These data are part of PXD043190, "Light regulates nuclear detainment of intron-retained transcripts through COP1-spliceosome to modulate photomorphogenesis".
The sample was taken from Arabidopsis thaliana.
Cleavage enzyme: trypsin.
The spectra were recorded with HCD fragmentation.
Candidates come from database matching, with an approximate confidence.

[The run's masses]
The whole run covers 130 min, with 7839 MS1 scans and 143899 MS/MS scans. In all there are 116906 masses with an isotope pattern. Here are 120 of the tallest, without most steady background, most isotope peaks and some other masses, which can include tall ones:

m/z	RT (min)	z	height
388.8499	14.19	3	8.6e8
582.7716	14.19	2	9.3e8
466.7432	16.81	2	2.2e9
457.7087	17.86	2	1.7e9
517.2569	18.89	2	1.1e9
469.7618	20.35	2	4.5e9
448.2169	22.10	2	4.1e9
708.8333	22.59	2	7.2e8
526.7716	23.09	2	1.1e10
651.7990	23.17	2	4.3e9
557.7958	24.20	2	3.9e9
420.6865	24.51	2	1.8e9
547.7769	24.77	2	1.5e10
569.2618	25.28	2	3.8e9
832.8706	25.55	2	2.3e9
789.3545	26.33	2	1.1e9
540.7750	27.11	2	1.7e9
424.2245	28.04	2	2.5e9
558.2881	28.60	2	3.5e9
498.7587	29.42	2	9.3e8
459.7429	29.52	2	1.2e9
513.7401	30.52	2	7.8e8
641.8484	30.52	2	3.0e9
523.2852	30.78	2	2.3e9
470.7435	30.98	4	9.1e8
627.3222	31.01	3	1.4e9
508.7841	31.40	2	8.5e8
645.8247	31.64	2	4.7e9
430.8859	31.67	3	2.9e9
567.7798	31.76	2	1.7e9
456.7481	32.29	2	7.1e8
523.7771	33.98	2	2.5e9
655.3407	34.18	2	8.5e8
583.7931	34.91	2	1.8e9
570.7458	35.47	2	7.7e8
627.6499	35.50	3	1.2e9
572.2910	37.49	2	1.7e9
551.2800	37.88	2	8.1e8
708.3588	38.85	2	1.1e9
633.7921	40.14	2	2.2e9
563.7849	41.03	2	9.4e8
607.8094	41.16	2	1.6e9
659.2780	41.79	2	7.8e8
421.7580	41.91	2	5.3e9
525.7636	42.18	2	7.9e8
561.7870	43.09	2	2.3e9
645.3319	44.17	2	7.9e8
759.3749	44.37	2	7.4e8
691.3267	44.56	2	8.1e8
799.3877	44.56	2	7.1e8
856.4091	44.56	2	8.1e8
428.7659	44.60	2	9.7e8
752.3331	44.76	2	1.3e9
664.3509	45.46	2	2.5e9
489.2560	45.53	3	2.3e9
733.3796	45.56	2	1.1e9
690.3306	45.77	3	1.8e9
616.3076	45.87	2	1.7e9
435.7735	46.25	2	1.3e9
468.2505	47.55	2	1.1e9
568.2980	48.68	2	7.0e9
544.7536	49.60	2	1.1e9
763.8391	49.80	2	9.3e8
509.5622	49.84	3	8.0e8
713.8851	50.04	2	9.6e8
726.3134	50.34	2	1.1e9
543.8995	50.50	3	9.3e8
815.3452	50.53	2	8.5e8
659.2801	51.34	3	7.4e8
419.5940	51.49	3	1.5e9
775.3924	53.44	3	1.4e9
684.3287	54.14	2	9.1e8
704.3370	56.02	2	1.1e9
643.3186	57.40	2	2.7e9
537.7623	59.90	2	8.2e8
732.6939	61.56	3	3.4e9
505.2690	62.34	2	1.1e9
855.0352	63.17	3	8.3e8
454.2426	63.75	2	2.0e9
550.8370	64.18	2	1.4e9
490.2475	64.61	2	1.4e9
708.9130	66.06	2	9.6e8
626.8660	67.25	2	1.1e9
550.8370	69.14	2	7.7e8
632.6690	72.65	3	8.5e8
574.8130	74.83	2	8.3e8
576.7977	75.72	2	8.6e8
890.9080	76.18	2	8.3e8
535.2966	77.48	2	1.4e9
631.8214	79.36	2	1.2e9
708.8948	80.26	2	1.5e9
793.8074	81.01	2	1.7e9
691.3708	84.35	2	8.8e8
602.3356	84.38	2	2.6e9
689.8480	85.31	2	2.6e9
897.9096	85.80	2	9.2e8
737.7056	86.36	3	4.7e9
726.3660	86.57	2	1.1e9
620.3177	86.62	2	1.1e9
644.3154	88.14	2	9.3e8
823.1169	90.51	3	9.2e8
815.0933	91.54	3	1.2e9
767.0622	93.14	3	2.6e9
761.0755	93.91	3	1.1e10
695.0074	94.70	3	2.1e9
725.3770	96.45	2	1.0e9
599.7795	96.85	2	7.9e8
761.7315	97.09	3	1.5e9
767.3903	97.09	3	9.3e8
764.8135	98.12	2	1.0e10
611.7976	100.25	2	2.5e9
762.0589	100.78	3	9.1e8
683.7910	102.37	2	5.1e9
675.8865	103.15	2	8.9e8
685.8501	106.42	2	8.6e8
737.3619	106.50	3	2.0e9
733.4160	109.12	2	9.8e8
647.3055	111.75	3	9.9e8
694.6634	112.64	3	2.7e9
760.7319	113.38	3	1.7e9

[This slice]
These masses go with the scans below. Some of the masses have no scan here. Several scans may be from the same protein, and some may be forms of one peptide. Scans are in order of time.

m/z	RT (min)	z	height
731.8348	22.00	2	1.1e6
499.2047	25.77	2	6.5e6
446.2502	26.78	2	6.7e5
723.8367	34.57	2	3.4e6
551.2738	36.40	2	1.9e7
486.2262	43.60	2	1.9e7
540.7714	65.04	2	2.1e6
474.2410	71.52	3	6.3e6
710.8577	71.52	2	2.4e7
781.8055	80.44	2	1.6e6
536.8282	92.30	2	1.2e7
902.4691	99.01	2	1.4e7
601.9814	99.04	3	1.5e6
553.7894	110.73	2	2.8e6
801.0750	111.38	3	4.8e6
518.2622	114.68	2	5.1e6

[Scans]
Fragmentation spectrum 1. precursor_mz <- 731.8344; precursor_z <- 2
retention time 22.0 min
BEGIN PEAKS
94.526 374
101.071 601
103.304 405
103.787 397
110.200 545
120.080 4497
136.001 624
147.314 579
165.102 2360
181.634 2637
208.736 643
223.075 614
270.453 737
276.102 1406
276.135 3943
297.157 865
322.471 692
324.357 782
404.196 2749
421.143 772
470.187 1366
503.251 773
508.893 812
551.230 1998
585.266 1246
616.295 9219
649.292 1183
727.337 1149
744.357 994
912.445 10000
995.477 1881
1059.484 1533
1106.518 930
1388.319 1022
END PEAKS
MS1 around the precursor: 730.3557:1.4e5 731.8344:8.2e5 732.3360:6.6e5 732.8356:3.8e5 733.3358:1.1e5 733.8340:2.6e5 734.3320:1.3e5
Top hit: FQQM(ox)PAQPNEEK
Reliability: 90%
Peak assignments: 912.445 y8, 616.295 y5, 120.080 imm. F, 276.135 b2, 404.196 b3, 551.230 b4, 995.477 y9-CH4SO, 1059.484 y9, 276.102 int. QM(ox), 470.187 int. PNEE, 585.266 y10-H2O++, 649.292 y11-H2O++, 727.337 y6-NH3, 744.357 y6, 297.157 int. PAQ, 101.071 imm. Q

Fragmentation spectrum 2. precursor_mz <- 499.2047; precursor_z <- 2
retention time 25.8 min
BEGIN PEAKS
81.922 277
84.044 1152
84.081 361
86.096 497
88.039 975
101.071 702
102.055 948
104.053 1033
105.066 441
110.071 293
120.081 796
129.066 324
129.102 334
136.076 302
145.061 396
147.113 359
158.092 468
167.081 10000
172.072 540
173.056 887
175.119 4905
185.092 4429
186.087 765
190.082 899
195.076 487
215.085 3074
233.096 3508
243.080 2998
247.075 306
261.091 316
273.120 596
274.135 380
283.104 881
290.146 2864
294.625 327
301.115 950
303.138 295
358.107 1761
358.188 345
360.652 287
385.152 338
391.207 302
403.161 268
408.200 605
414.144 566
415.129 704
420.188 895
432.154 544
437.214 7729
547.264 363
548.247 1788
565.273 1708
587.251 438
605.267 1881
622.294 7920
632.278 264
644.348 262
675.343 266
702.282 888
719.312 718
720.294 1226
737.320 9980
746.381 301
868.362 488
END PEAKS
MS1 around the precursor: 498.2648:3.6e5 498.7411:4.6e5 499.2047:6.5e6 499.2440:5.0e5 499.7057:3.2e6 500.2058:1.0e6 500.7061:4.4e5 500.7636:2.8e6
Top hit: EMDGQFDR
Reliability: 99%
Peak assignments: 737.320 y6, 622.294 y5, 437.214 y3, 175.119 y1, 233.096 a2, 243.080 b2-H2O, 290.146 y2, 605.267 y5-NH3, 548.247 y4-NH3, 358.107 b3-H2O, 565.273 y4, 720.294 y6-NH3, 84.044 imm. E-H2O, 104.053 imm. M, 88.039 imm. D, 301.115 int. DGQ, 102.055 a1, 420.188 y3-NH3, 173.056 int. DG, 120.081 imm. F, 186.087 int. GQ, 719.312 y6-H2O, 415.129 b4-H2O, 101.071 imm. Q, 273.120 y2-NH3, 432.154 int. MDGQ, 868.362 y7, 158.092 y1-NH3, 145.061 int. DG-CO, 274.135 y4-H2O++, 547.264 y4-H2O, 261.091 b2, 247.075 int. MD, 303.138 y5-NH3++, 360.652 y6-NH3++

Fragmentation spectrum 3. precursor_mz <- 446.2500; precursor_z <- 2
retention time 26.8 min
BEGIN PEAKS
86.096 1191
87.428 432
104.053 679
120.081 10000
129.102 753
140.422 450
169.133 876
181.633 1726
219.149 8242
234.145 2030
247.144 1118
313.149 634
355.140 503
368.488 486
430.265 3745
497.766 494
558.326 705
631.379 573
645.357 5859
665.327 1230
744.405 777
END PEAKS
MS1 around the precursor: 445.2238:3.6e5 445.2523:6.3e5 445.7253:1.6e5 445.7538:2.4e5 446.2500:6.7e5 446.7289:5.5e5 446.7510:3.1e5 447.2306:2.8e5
Top hit: FVSGAPVSK
Reliability: 98%
Peak assignments: 120.081 imm. F, 219.149 a2, 645.357 y7, 430.265 y4, 234.145 y2, 247.144 b2, 129.102 y1-H2O, 558.326 y6, 313.149 int. SGAP

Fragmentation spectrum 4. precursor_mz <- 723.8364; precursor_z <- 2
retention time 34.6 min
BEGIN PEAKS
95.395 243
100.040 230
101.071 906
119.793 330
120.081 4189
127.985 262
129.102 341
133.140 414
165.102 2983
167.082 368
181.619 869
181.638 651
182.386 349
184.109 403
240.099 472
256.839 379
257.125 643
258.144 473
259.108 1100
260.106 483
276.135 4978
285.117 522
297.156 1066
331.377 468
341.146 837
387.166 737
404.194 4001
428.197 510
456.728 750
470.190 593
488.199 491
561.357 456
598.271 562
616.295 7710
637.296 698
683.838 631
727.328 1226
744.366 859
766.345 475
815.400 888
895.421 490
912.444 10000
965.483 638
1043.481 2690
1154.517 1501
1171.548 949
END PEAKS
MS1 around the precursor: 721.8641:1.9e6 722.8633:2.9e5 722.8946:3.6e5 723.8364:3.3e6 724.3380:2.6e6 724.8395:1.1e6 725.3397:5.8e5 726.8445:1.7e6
Against scan 1, this peptide measures about 16.00 Da lighter. Shared peaks include scan 1's b2, b3, y5, y6 and y8. Moved by the same mass: that scan's y9 to 1043.481.
Top hit: FQQMPAQPNEEK
Reliability: 99%
Peak assignments: 912.444 y8, 616.295 y5, 276.135 b2, 120.081 imm. F, 404.194 b3, 1043.481 y9, 1154.517 y10-NH3, 727.328 y6-NH3, 259.108 b2-NH3, 297.156 int. PAQ, 1171.548 y10, 101.071 imm. Q, 815.400 y7, 744.366 y6, 341.146 int. PNE, 456.728 y8++, 387.166 b3-NH3, 637.296 int. PAQPNE, 257.125 int. QQ, 470.190 int. PNEE, 428.197 int. QMPA, 895.421 y8-NH3, 260.106 int. QM, 258.144 y2-H2O, 129.102 y1-H2O

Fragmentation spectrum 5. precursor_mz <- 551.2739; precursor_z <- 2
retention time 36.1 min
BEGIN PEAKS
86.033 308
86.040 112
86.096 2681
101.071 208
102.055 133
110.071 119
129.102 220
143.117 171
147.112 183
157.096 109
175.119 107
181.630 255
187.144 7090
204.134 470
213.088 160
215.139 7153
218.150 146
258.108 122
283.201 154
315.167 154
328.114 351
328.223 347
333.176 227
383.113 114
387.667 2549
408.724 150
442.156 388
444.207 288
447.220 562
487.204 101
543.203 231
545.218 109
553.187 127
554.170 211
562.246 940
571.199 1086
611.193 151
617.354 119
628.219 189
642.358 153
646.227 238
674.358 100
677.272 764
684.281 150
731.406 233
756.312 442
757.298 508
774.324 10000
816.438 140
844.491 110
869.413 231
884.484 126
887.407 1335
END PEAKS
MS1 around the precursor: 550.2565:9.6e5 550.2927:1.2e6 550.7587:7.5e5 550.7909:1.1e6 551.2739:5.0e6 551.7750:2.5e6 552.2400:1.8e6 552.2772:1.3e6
Top hit: TLIPDDNEGK
Reliability: 99%
Peak assignments: 774.324 y7, 215.139 b2, 187.144 a2, 86.096 imm. L/I, 387.667 y7++, 887.407 y8, 571.199 int. PDDNE, 562.246 y5, 677.272 y6, 447.220 y4, 757.298 y7-NH3, 204.134 y2, 756.312 y7-H2O, 442.156 int. PDDN, 328.114 int. PDD, 328.223 b3, 444.207 y8++, 333.176 y3, 129.102 y1-H2O, 628.219 int. PDDNEG, 147.112 y1, 213.088 int. PD, 315.167 y3-H2O, 102.055 imm. E, 545.218 y5-NH3

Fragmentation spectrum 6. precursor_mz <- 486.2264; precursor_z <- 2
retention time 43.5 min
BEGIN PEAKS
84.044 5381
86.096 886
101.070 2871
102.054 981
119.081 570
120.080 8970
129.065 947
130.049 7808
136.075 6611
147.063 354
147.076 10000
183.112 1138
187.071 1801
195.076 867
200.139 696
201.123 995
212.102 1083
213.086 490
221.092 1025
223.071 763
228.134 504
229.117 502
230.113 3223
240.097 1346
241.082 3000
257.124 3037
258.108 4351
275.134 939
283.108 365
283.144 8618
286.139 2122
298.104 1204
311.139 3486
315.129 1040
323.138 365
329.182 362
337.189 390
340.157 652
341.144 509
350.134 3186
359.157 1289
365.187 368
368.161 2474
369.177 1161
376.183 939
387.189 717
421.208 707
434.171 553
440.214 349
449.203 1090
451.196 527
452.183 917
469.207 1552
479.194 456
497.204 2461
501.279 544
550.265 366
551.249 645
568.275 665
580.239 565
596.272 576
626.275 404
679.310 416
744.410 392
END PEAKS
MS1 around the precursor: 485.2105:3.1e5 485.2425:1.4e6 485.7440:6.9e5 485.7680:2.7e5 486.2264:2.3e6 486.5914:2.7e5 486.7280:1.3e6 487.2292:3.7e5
Top hit: FYGEVTQQ
Reliability: 99%
Peak assignments: 147.076 y1, 120.080 imm. F, 283.144 a2, 130.049 y1-NH3, 136.075 imm. Y, 84.044 imm. E-H2O, 258.108 y2-NH3, 311.139 b2, 230.113 int. TQ, 350.134 int. YGE, 257.124 y2-H2O, 101.070 imm. Q, 368.161 b3, 497.204 b4, 286.139 int. GEV, 187.071 int. GE, 469.207 a4, 359.157 y3-NH3, 183.112 int. VT-H2O, 449.203 int. YGEV, 212.102 int. TQ-H2O, 221.092 int. YG, 201.123 int. VT, 102.054 imm. E, 129.065 y1-H2O, 275.134 y2, 376.183 y3, 387.189 int. GEVT, 568.275 a5, 596.272 b5, 229.117 int. EV, 479.194 b4-H2O, 679.310 b6-H2O, 329.182 int. VTQ

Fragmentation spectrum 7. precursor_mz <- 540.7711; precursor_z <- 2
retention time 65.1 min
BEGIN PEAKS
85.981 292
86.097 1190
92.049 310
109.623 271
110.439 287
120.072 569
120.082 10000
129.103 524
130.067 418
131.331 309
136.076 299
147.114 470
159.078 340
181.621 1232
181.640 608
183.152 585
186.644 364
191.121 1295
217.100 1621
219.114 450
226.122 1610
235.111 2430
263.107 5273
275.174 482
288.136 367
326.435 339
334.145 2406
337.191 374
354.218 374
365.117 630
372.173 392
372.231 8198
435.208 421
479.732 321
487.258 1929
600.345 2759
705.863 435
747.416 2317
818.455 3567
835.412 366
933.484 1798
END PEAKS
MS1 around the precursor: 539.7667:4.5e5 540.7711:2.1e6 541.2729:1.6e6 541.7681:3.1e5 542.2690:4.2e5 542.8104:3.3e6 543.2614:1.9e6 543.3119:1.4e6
Top hit: FDAFIDPQK
Reliability: 99%
Peak assignments: 120.082 imm. F, 372.231 y3, 263.107 b2, 818.455 y7, 600.345 y5, 235.111 a2, 334.145 b3, 747.416 y6, 487.258 y4, 933.484 y8, 226.122 int. PQ, 191.121 int. AF-CO, 86.097 imm. L/I, 129.103 y1-H2O, 275.174 y2, 147.114 y1, 219.114 int. AF, 354.218 y3-H2O

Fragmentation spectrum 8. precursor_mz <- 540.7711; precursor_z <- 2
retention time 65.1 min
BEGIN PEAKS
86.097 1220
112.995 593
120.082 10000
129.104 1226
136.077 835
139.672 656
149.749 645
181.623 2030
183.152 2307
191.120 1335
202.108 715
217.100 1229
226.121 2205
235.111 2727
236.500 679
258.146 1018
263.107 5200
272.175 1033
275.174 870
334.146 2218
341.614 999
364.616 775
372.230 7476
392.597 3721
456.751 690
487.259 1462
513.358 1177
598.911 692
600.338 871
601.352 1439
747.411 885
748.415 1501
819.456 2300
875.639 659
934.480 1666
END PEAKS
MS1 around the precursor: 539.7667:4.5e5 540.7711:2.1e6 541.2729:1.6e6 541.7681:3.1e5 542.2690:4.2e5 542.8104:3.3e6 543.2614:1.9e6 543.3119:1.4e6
Same precursor as scan 7 and at about the same time. Shared peaks include scan 7's b2, b3, y2, y3, y4, y5 and y6.
Top hit: FDAFIDPQK
Reliability: 99%
Peak assignments: 120.082 imm. F, 372.230 y3, 263.107 b2, 235.111 a2, 334.146 b3, 226.121 int. PQ, 487.259 y4, 129.104 y1-H2O, 86.097 imm. L/I, 258.146 y2-NH3, 747.411 y6, 600.338 y5, 275.174 y2

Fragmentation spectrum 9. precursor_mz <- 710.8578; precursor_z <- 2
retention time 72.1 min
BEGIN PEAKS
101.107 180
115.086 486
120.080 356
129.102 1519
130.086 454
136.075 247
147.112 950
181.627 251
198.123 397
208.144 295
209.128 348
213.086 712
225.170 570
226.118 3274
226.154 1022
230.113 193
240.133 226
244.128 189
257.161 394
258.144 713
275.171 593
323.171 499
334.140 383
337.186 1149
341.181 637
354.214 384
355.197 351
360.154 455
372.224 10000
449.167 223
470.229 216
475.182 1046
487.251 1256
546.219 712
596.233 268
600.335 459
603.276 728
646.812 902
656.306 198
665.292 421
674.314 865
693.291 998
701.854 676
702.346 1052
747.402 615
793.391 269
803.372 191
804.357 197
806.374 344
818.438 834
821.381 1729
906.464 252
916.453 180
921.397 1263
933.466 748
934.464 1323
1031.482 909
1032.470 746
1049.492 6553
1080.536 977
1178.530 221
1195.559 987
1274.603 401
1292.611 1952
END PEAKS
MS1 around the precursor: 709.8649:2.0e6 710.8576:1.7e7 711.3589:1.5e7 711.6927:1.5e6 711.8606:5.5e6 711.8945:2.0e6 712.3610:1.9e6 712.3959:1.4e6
Against scan 7, this peptide measures about 340.17 Da heavier. The peaks in common include that scan's y1, y2, y3, y4, y5, y6, y7 and y8. Moved by the same mass: scan 7's b2 to 603.276 (b5 here), b3 to 674.314 (b6 here).
Top hit: KPDFDAFIDPQK
Reliability: 99%
Peak assignments: 372.224 y3, 1049.492 b9, 226.118 int. PQ, 1292.611 y11, 821.381 b7, 129.102 y1-H2O, 934.464 b8, 487.251 y4, 702.346 prec-NH3++, 475.182 int. PDFD, 226.154 b2, 693.291 int. PDFDAF, 1195.559 y10, 1080.536 y9, 147.112 y1, 1031.482 b9-H2O, 646.812 y11++, 674.314 b6, 818.438 y7, 933.466 y8, 1032.470 b9-NH3, 603.276 b5, 258.144 y2-NH3, 546.219 int. PDFDA, 213.086 int. PD, 701.854 prec-H2O++, 341.181 b3, 747.402 y6, 275.171 y2, 323.171 b3-H2O, 600.335 y5, 360.154 int. PDF, 130.086 y1-NH3, 1274.603 b11, 198.123 int. PQ-CO, 257.161 y2-H2O, 354.214 y3-H2O, 334.140 int. FDA, 120.080 imm. F, 355.197 y3-NH3, 209.128 b2-NH3, 208.144 b2-H2O, 793.391 a7, 449.167 int. DFDA, 1178.530 y10-NH3, 470.229 y4-NH3, 656.306 b6-H2O, 804.357 b7-NH3, 803.372 b7-H2O, 916.453 b8-H2O, 101.107 a1

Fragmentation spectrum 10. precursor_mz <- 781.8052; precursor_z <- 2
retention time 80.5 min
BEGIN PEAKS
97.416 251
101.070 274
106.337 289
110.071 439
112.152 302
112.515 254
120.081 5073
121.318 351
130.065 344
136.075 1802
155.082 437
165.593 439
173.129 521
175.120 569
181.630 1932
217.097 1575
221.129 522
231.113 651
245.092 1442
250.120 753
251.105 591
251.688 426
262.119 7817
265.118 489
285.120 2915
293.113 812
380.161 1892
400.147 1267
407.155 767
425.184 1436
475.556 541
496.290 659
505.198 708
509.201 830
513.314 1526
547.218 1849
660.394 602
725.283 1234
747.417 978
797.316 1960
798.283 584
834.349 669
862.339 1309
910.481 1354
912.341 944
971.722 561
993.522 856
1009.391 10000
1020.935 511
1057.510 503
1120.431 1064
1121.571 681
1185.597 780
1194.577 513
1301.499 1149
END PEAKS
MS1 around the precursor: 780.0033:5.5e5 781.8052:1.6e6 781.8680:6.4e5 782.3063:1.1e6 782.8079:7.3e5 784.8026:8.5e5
Top hit: FNYEPDSYFDHE
Reliability: 99%
Peak assignments: 1009.391 y8, 262.119 b2, 120.081 imm. F, 285.120 y2, 797.316 y6, 547.218 y4, 136.075 imm. Y, 245.092 b2-NH3, 425.184 b3, 400.147 y3, 725.283 int. PDSYFD, 1301.499 y10, 1120.431 y9-H2O, 912.341 y7, 293.113 int. YE, 407.155 int. NYE, 505.198 y8++, 251.105 int. SY, 265.118 int. YE-CO, 110.071 imm. H

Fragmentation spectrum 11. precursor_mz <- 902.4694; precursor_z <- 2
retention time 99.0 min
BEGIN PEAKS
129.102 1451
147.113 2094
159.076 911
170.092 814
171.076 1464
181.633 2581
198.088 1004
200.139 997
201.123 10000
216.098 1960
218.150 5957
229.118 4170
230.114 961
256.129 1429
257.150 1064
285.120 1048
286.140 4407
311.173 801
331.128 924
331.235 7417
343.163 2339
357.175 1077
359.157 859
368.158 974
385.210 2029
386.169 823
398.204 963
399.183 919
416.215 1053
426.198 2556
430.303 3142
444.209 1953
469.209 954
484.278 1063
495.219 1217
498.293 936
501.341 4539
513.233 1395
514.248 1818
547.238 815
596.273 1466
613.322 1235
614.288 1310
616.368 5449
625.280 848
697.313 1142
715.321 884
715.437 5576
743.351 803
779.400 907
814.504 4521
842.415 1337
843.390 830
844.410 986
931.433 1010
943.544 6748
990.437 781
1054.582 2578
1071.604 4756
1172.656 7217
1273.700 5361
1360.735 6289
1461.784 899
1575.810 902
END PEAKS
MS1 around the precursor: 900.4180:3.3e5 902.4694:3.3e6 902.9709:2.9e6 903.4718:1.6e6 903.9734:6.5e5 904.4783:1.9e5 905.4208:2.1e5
Top hit: DLGGTSTTQEVVDAVIAK
Reliability: 99%
Peak assignments: 201.123 a2, 331.235 y3, 1172.656 y11, 943.544 y9, 1360.735 y13, 218.150 y2, 715.437 y7, 616.368 y6, 1273.700 y12, 1071.604 y10, 501.341 y5, 814.504 y8, 286.140 b3, 229.118 b2, 430.303 y4, 1054.582 y10-NH3, 426.198 b5-H2O, 343.163 b4, 147.113 y1, 385.210 int. VVDA, 216.098 int. GGT, 444.209 b5, 129.102 y1-H2O, 513.233 b6-H2O, 357.175 int. QEV, 416.215 a5, 198.088 int. GGT-H2O, 200.139 y2-H2O, 230.114 int. TQ, 159.076 int. GT, 1575.810 y16, 1461.784 y14, 715.321 b8-H2O, 359.157 int. TQE, 843.390 b9-H2O, 990.437 b10

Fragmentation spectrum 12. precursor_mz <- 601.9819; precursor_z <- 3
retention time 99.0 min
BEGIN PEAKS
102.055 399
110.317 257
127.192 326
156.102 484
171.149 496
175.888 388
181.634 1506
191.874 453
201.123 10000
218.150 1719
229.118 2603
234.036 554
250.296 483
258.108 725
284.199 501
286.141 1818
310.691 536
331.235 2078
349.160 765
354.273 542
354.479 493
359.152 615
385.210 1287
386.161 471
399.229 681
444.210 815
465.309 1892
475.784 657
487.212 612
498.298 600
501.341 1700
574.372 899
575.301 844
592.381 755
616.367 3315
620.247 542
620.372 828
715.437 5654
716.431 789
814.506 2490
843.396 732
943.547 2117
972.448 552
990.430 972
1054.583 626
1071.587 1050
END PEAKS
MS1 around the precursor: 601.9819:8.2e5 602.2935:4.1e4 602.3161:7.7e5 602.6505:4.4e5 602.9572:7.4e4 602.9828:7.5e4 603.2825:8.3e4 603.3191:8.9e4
The same neutral mass as scan 11, in a different charge state and at about the same time. The peaks in common include scan 11's b10, y2, y3, y5, y6, y7, y8 and y9.
Top hit: DLGGTSTTQEVVDAVIAK
Reliability: 99%
Peak assignments: 201.123 a2, 715.437 y7, 616.367 y6, 229.118 b2, 814.506 y8, 943.547 y9, 331.235 y3, 286.141 b3, 218.150 y2, 501.341 y5, 385.210 int. VVDA, 990.430 b10, 444.210 b5, 258.108 int. QE, 1054.583 y10-NH3, 284.199 int. AVI, 102.055 imm. E

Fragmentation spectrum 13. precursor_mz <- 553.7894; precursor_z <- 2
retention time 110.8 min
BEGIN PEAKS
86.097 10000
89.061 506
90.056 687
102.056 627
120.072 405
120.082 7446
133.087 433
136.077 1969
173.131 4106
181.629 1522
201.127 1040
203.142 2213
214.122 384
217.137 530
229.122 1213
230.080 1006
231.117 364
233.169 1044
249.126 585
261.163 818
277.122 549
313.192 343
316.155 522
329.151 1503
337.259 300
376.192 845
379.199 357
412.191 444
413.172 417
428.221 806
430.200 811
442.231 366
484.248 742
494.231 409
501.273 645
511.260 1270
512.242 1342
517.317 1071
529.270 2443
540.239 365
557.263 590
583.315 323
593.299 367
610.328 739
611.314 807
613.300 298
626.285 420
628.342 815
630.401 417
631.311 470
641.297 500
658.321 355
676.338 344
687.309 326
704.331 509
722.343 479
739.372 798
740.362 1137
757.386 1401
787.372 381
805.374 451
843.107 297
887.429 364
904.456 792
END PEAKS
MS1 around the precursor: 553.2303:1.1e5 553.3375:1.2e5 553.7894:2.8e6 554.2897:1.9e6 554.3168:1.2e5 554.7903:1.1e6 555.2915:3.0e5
Top hit: SIDNVVEFLA
Reliability: 99%
Peak assignments: 86.097 imm. L/I, 120.082 imm. F, 173.131 a2, 529.270 b5, 203.142 y2, 329.151 int. DNV, 757.386 b7, 512.242 b5-NH3, 511.260 b5-H2O, 229.122 int. ID, 740.362 b7-NH3, 233.169 int. FL-CO, 201.127 b2, 230.080 int. DN, 376.192 int. VEF, 261.163 int. FL, 628.342 b6, 430.200 b4, 611.314 b6-NH3, 428.221 int. DNVV, 739.372 b7-H2O, 904.456 b8, 610.328 b6-H2O, 90.056 y1, 501.273 a5, 102.056 imm. E, 249.126 int. EF-CO, 277.122 int. EF, 316.155 b3, 412.191 b4-H2O, 413.172 b4-NH3, 214.122 int. NV, 887.429 b8-NH3, 313.192 int. NVV

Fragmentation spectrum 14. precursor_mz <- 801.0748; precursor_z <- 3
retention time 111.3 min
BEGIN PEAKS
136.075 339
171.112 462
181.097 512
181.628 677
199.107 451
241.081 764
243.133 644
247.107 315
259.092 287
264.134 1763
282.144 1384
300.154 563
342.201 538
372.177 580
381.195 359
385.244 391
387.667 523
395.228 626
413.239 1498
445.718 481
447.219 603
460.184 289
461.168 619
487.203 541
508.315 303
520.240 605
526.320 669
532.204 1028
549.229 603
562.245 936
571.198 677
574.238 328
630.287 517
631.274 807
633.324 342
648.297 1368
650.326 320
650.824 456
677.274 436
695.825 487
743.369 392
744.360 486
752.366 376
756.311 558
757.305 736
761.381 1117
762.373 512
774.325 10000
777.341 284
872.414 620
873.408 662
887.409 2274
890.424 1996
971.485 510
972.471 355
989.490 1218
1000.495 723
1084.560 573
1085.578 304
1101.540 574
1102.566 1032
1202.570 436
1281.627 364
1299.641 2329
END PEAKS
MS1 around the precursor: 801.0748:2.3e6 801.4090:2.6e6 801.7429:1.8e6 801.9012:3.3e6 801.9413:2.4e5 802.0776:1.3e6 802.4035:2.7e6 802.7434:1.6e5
Compared with scan 5, this peptide measures about 1299.67 Da heavier. Shared peaks include that scan's y4, y5, y6, y7, y7++ and y8.
Top hit: QYADAVIEVLPTTLIPDDNEGK
Reliability: 99%
Peak assignments: 774.325 y7, 1299.641 y12, 887.409 y8, 890.424 b8, 264.134 a2, 413.239 int. AVIE, 282.144 int. PTT-H2O, 648.297 b6, 989.490 b9, 761.381 b7, 1102.566 b10, 532.204 b5-NH3, 562.245 y5, 631.274 b6-NH3, 757.305 y7-NH3, 1000.495 y9, 571.198 int. PDDNE, 526.320 int. PTTLI, 243.133 int. IE, 872.414 b8-H2O, 461.168 b4-NH3, 447.219 y4, 549.229 b5, 1101.540 y10, 1084.560 b10-H2O, 300.154 int. PTT, 756.311 y7-H2O, 342.201 int. VIE, 387.667 y7++, 630.287 b6-H2O, 181.097 int. PT-H2O, 971.485 b9-H2O, 744.360 b7-NH3, 171.112 int. AV, 650.824 y12++ isotope, 199.107 int. PT, 677.274 y6, 743.369 b7-H2O, 1281.627 y12-H2O, 972.471 b9-NH3, 136.075 imm. Y, 650.326 y12++, 460.184 b4-H2O

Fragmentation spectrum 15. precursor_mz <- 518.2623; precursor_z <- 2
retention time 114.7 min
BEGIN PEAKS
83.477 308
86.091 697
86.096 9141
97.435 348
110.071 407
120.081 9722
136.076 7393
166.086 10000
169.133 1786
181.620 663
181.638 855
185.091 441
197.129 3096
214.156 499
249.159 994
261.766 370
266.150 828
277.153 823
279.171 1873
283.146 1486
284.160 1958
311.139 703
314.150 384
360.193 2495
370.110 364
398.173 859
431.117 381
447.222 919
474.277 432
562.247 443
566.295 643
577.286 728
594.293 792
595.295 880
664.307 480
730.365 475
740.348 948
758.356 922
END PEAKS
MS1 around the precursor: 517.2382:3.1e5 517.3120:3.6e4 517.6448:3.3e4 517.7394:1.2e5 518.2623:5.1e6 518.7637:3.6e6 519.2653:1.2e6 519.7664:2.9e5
Top hit: YFSPVYLF
Reliability: 95%
Peak assignments: 166.086 y1, 120.081 imm. F, 86.096 imm. L/I, 136.076 imm. Y, 197.129 int. PV, 360.193 int. PVY, 284.160 int. SPV, 279.171 y2, 169.133 int. PV-CO, 283.146 a2, 249.159 int. YL-CO, 447.222 int. SPVY, 398.173 b3, 266.150 int. SPV-H2O, 277.153 int. YL, 594.293 b5, 311.139 b2, 566.295 a5, 185.091 int. SP

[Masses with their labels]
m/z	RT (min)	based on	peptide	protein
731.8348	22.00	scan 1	FQQM(ox)PAQPNEEK	TOM2A
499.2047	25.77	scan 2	EMDGQFDR	At1g32060
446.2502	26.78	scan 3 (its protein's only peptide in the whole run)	FVSGAPVSK	CIPK18 (or a close relative) (rests on one peptide)
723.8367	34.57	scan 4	FQQMPAQPNEEK	TOM2A
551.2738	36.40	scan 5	TLIPDDNEGK	At1g32060
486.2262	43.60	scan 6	FYGEVTQQ	At1g32060
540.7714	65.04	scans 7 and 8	FDAFIDPQK	At1g32060
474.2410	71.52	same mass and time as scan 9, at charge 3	KPDFDAFIDPQK	At1g32060
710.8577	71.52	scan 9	KPDFDAFIDPQK	At1g32060
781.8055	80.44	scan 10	FNYEPDSYFDHE	At1g32060
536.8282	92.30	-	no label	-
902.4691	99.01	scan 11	DLGGTSTTQEVVDAVIAK	IDH1
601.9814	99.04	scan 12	DLGGTSTTQEVVDAVIAK	IDH1
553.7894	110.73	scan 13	SIDNVVEFLA	PNSL2
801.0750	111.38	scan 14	QYADAVIEVLPTTLIPDDNEGK	At1g32060
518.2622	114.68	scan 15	YFSPVYLF	At1g32060

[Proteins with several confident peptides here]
- Scans 2, 5, 6, 7, 8, 9, 10, 14 and 15: 8 peptides of Phosphoribulokinase, chloroplastic (At1g32060, P25697). These scans cover residues 224-257, 271-278, 302-313, 318-325 and 343-350 of its 395 residues.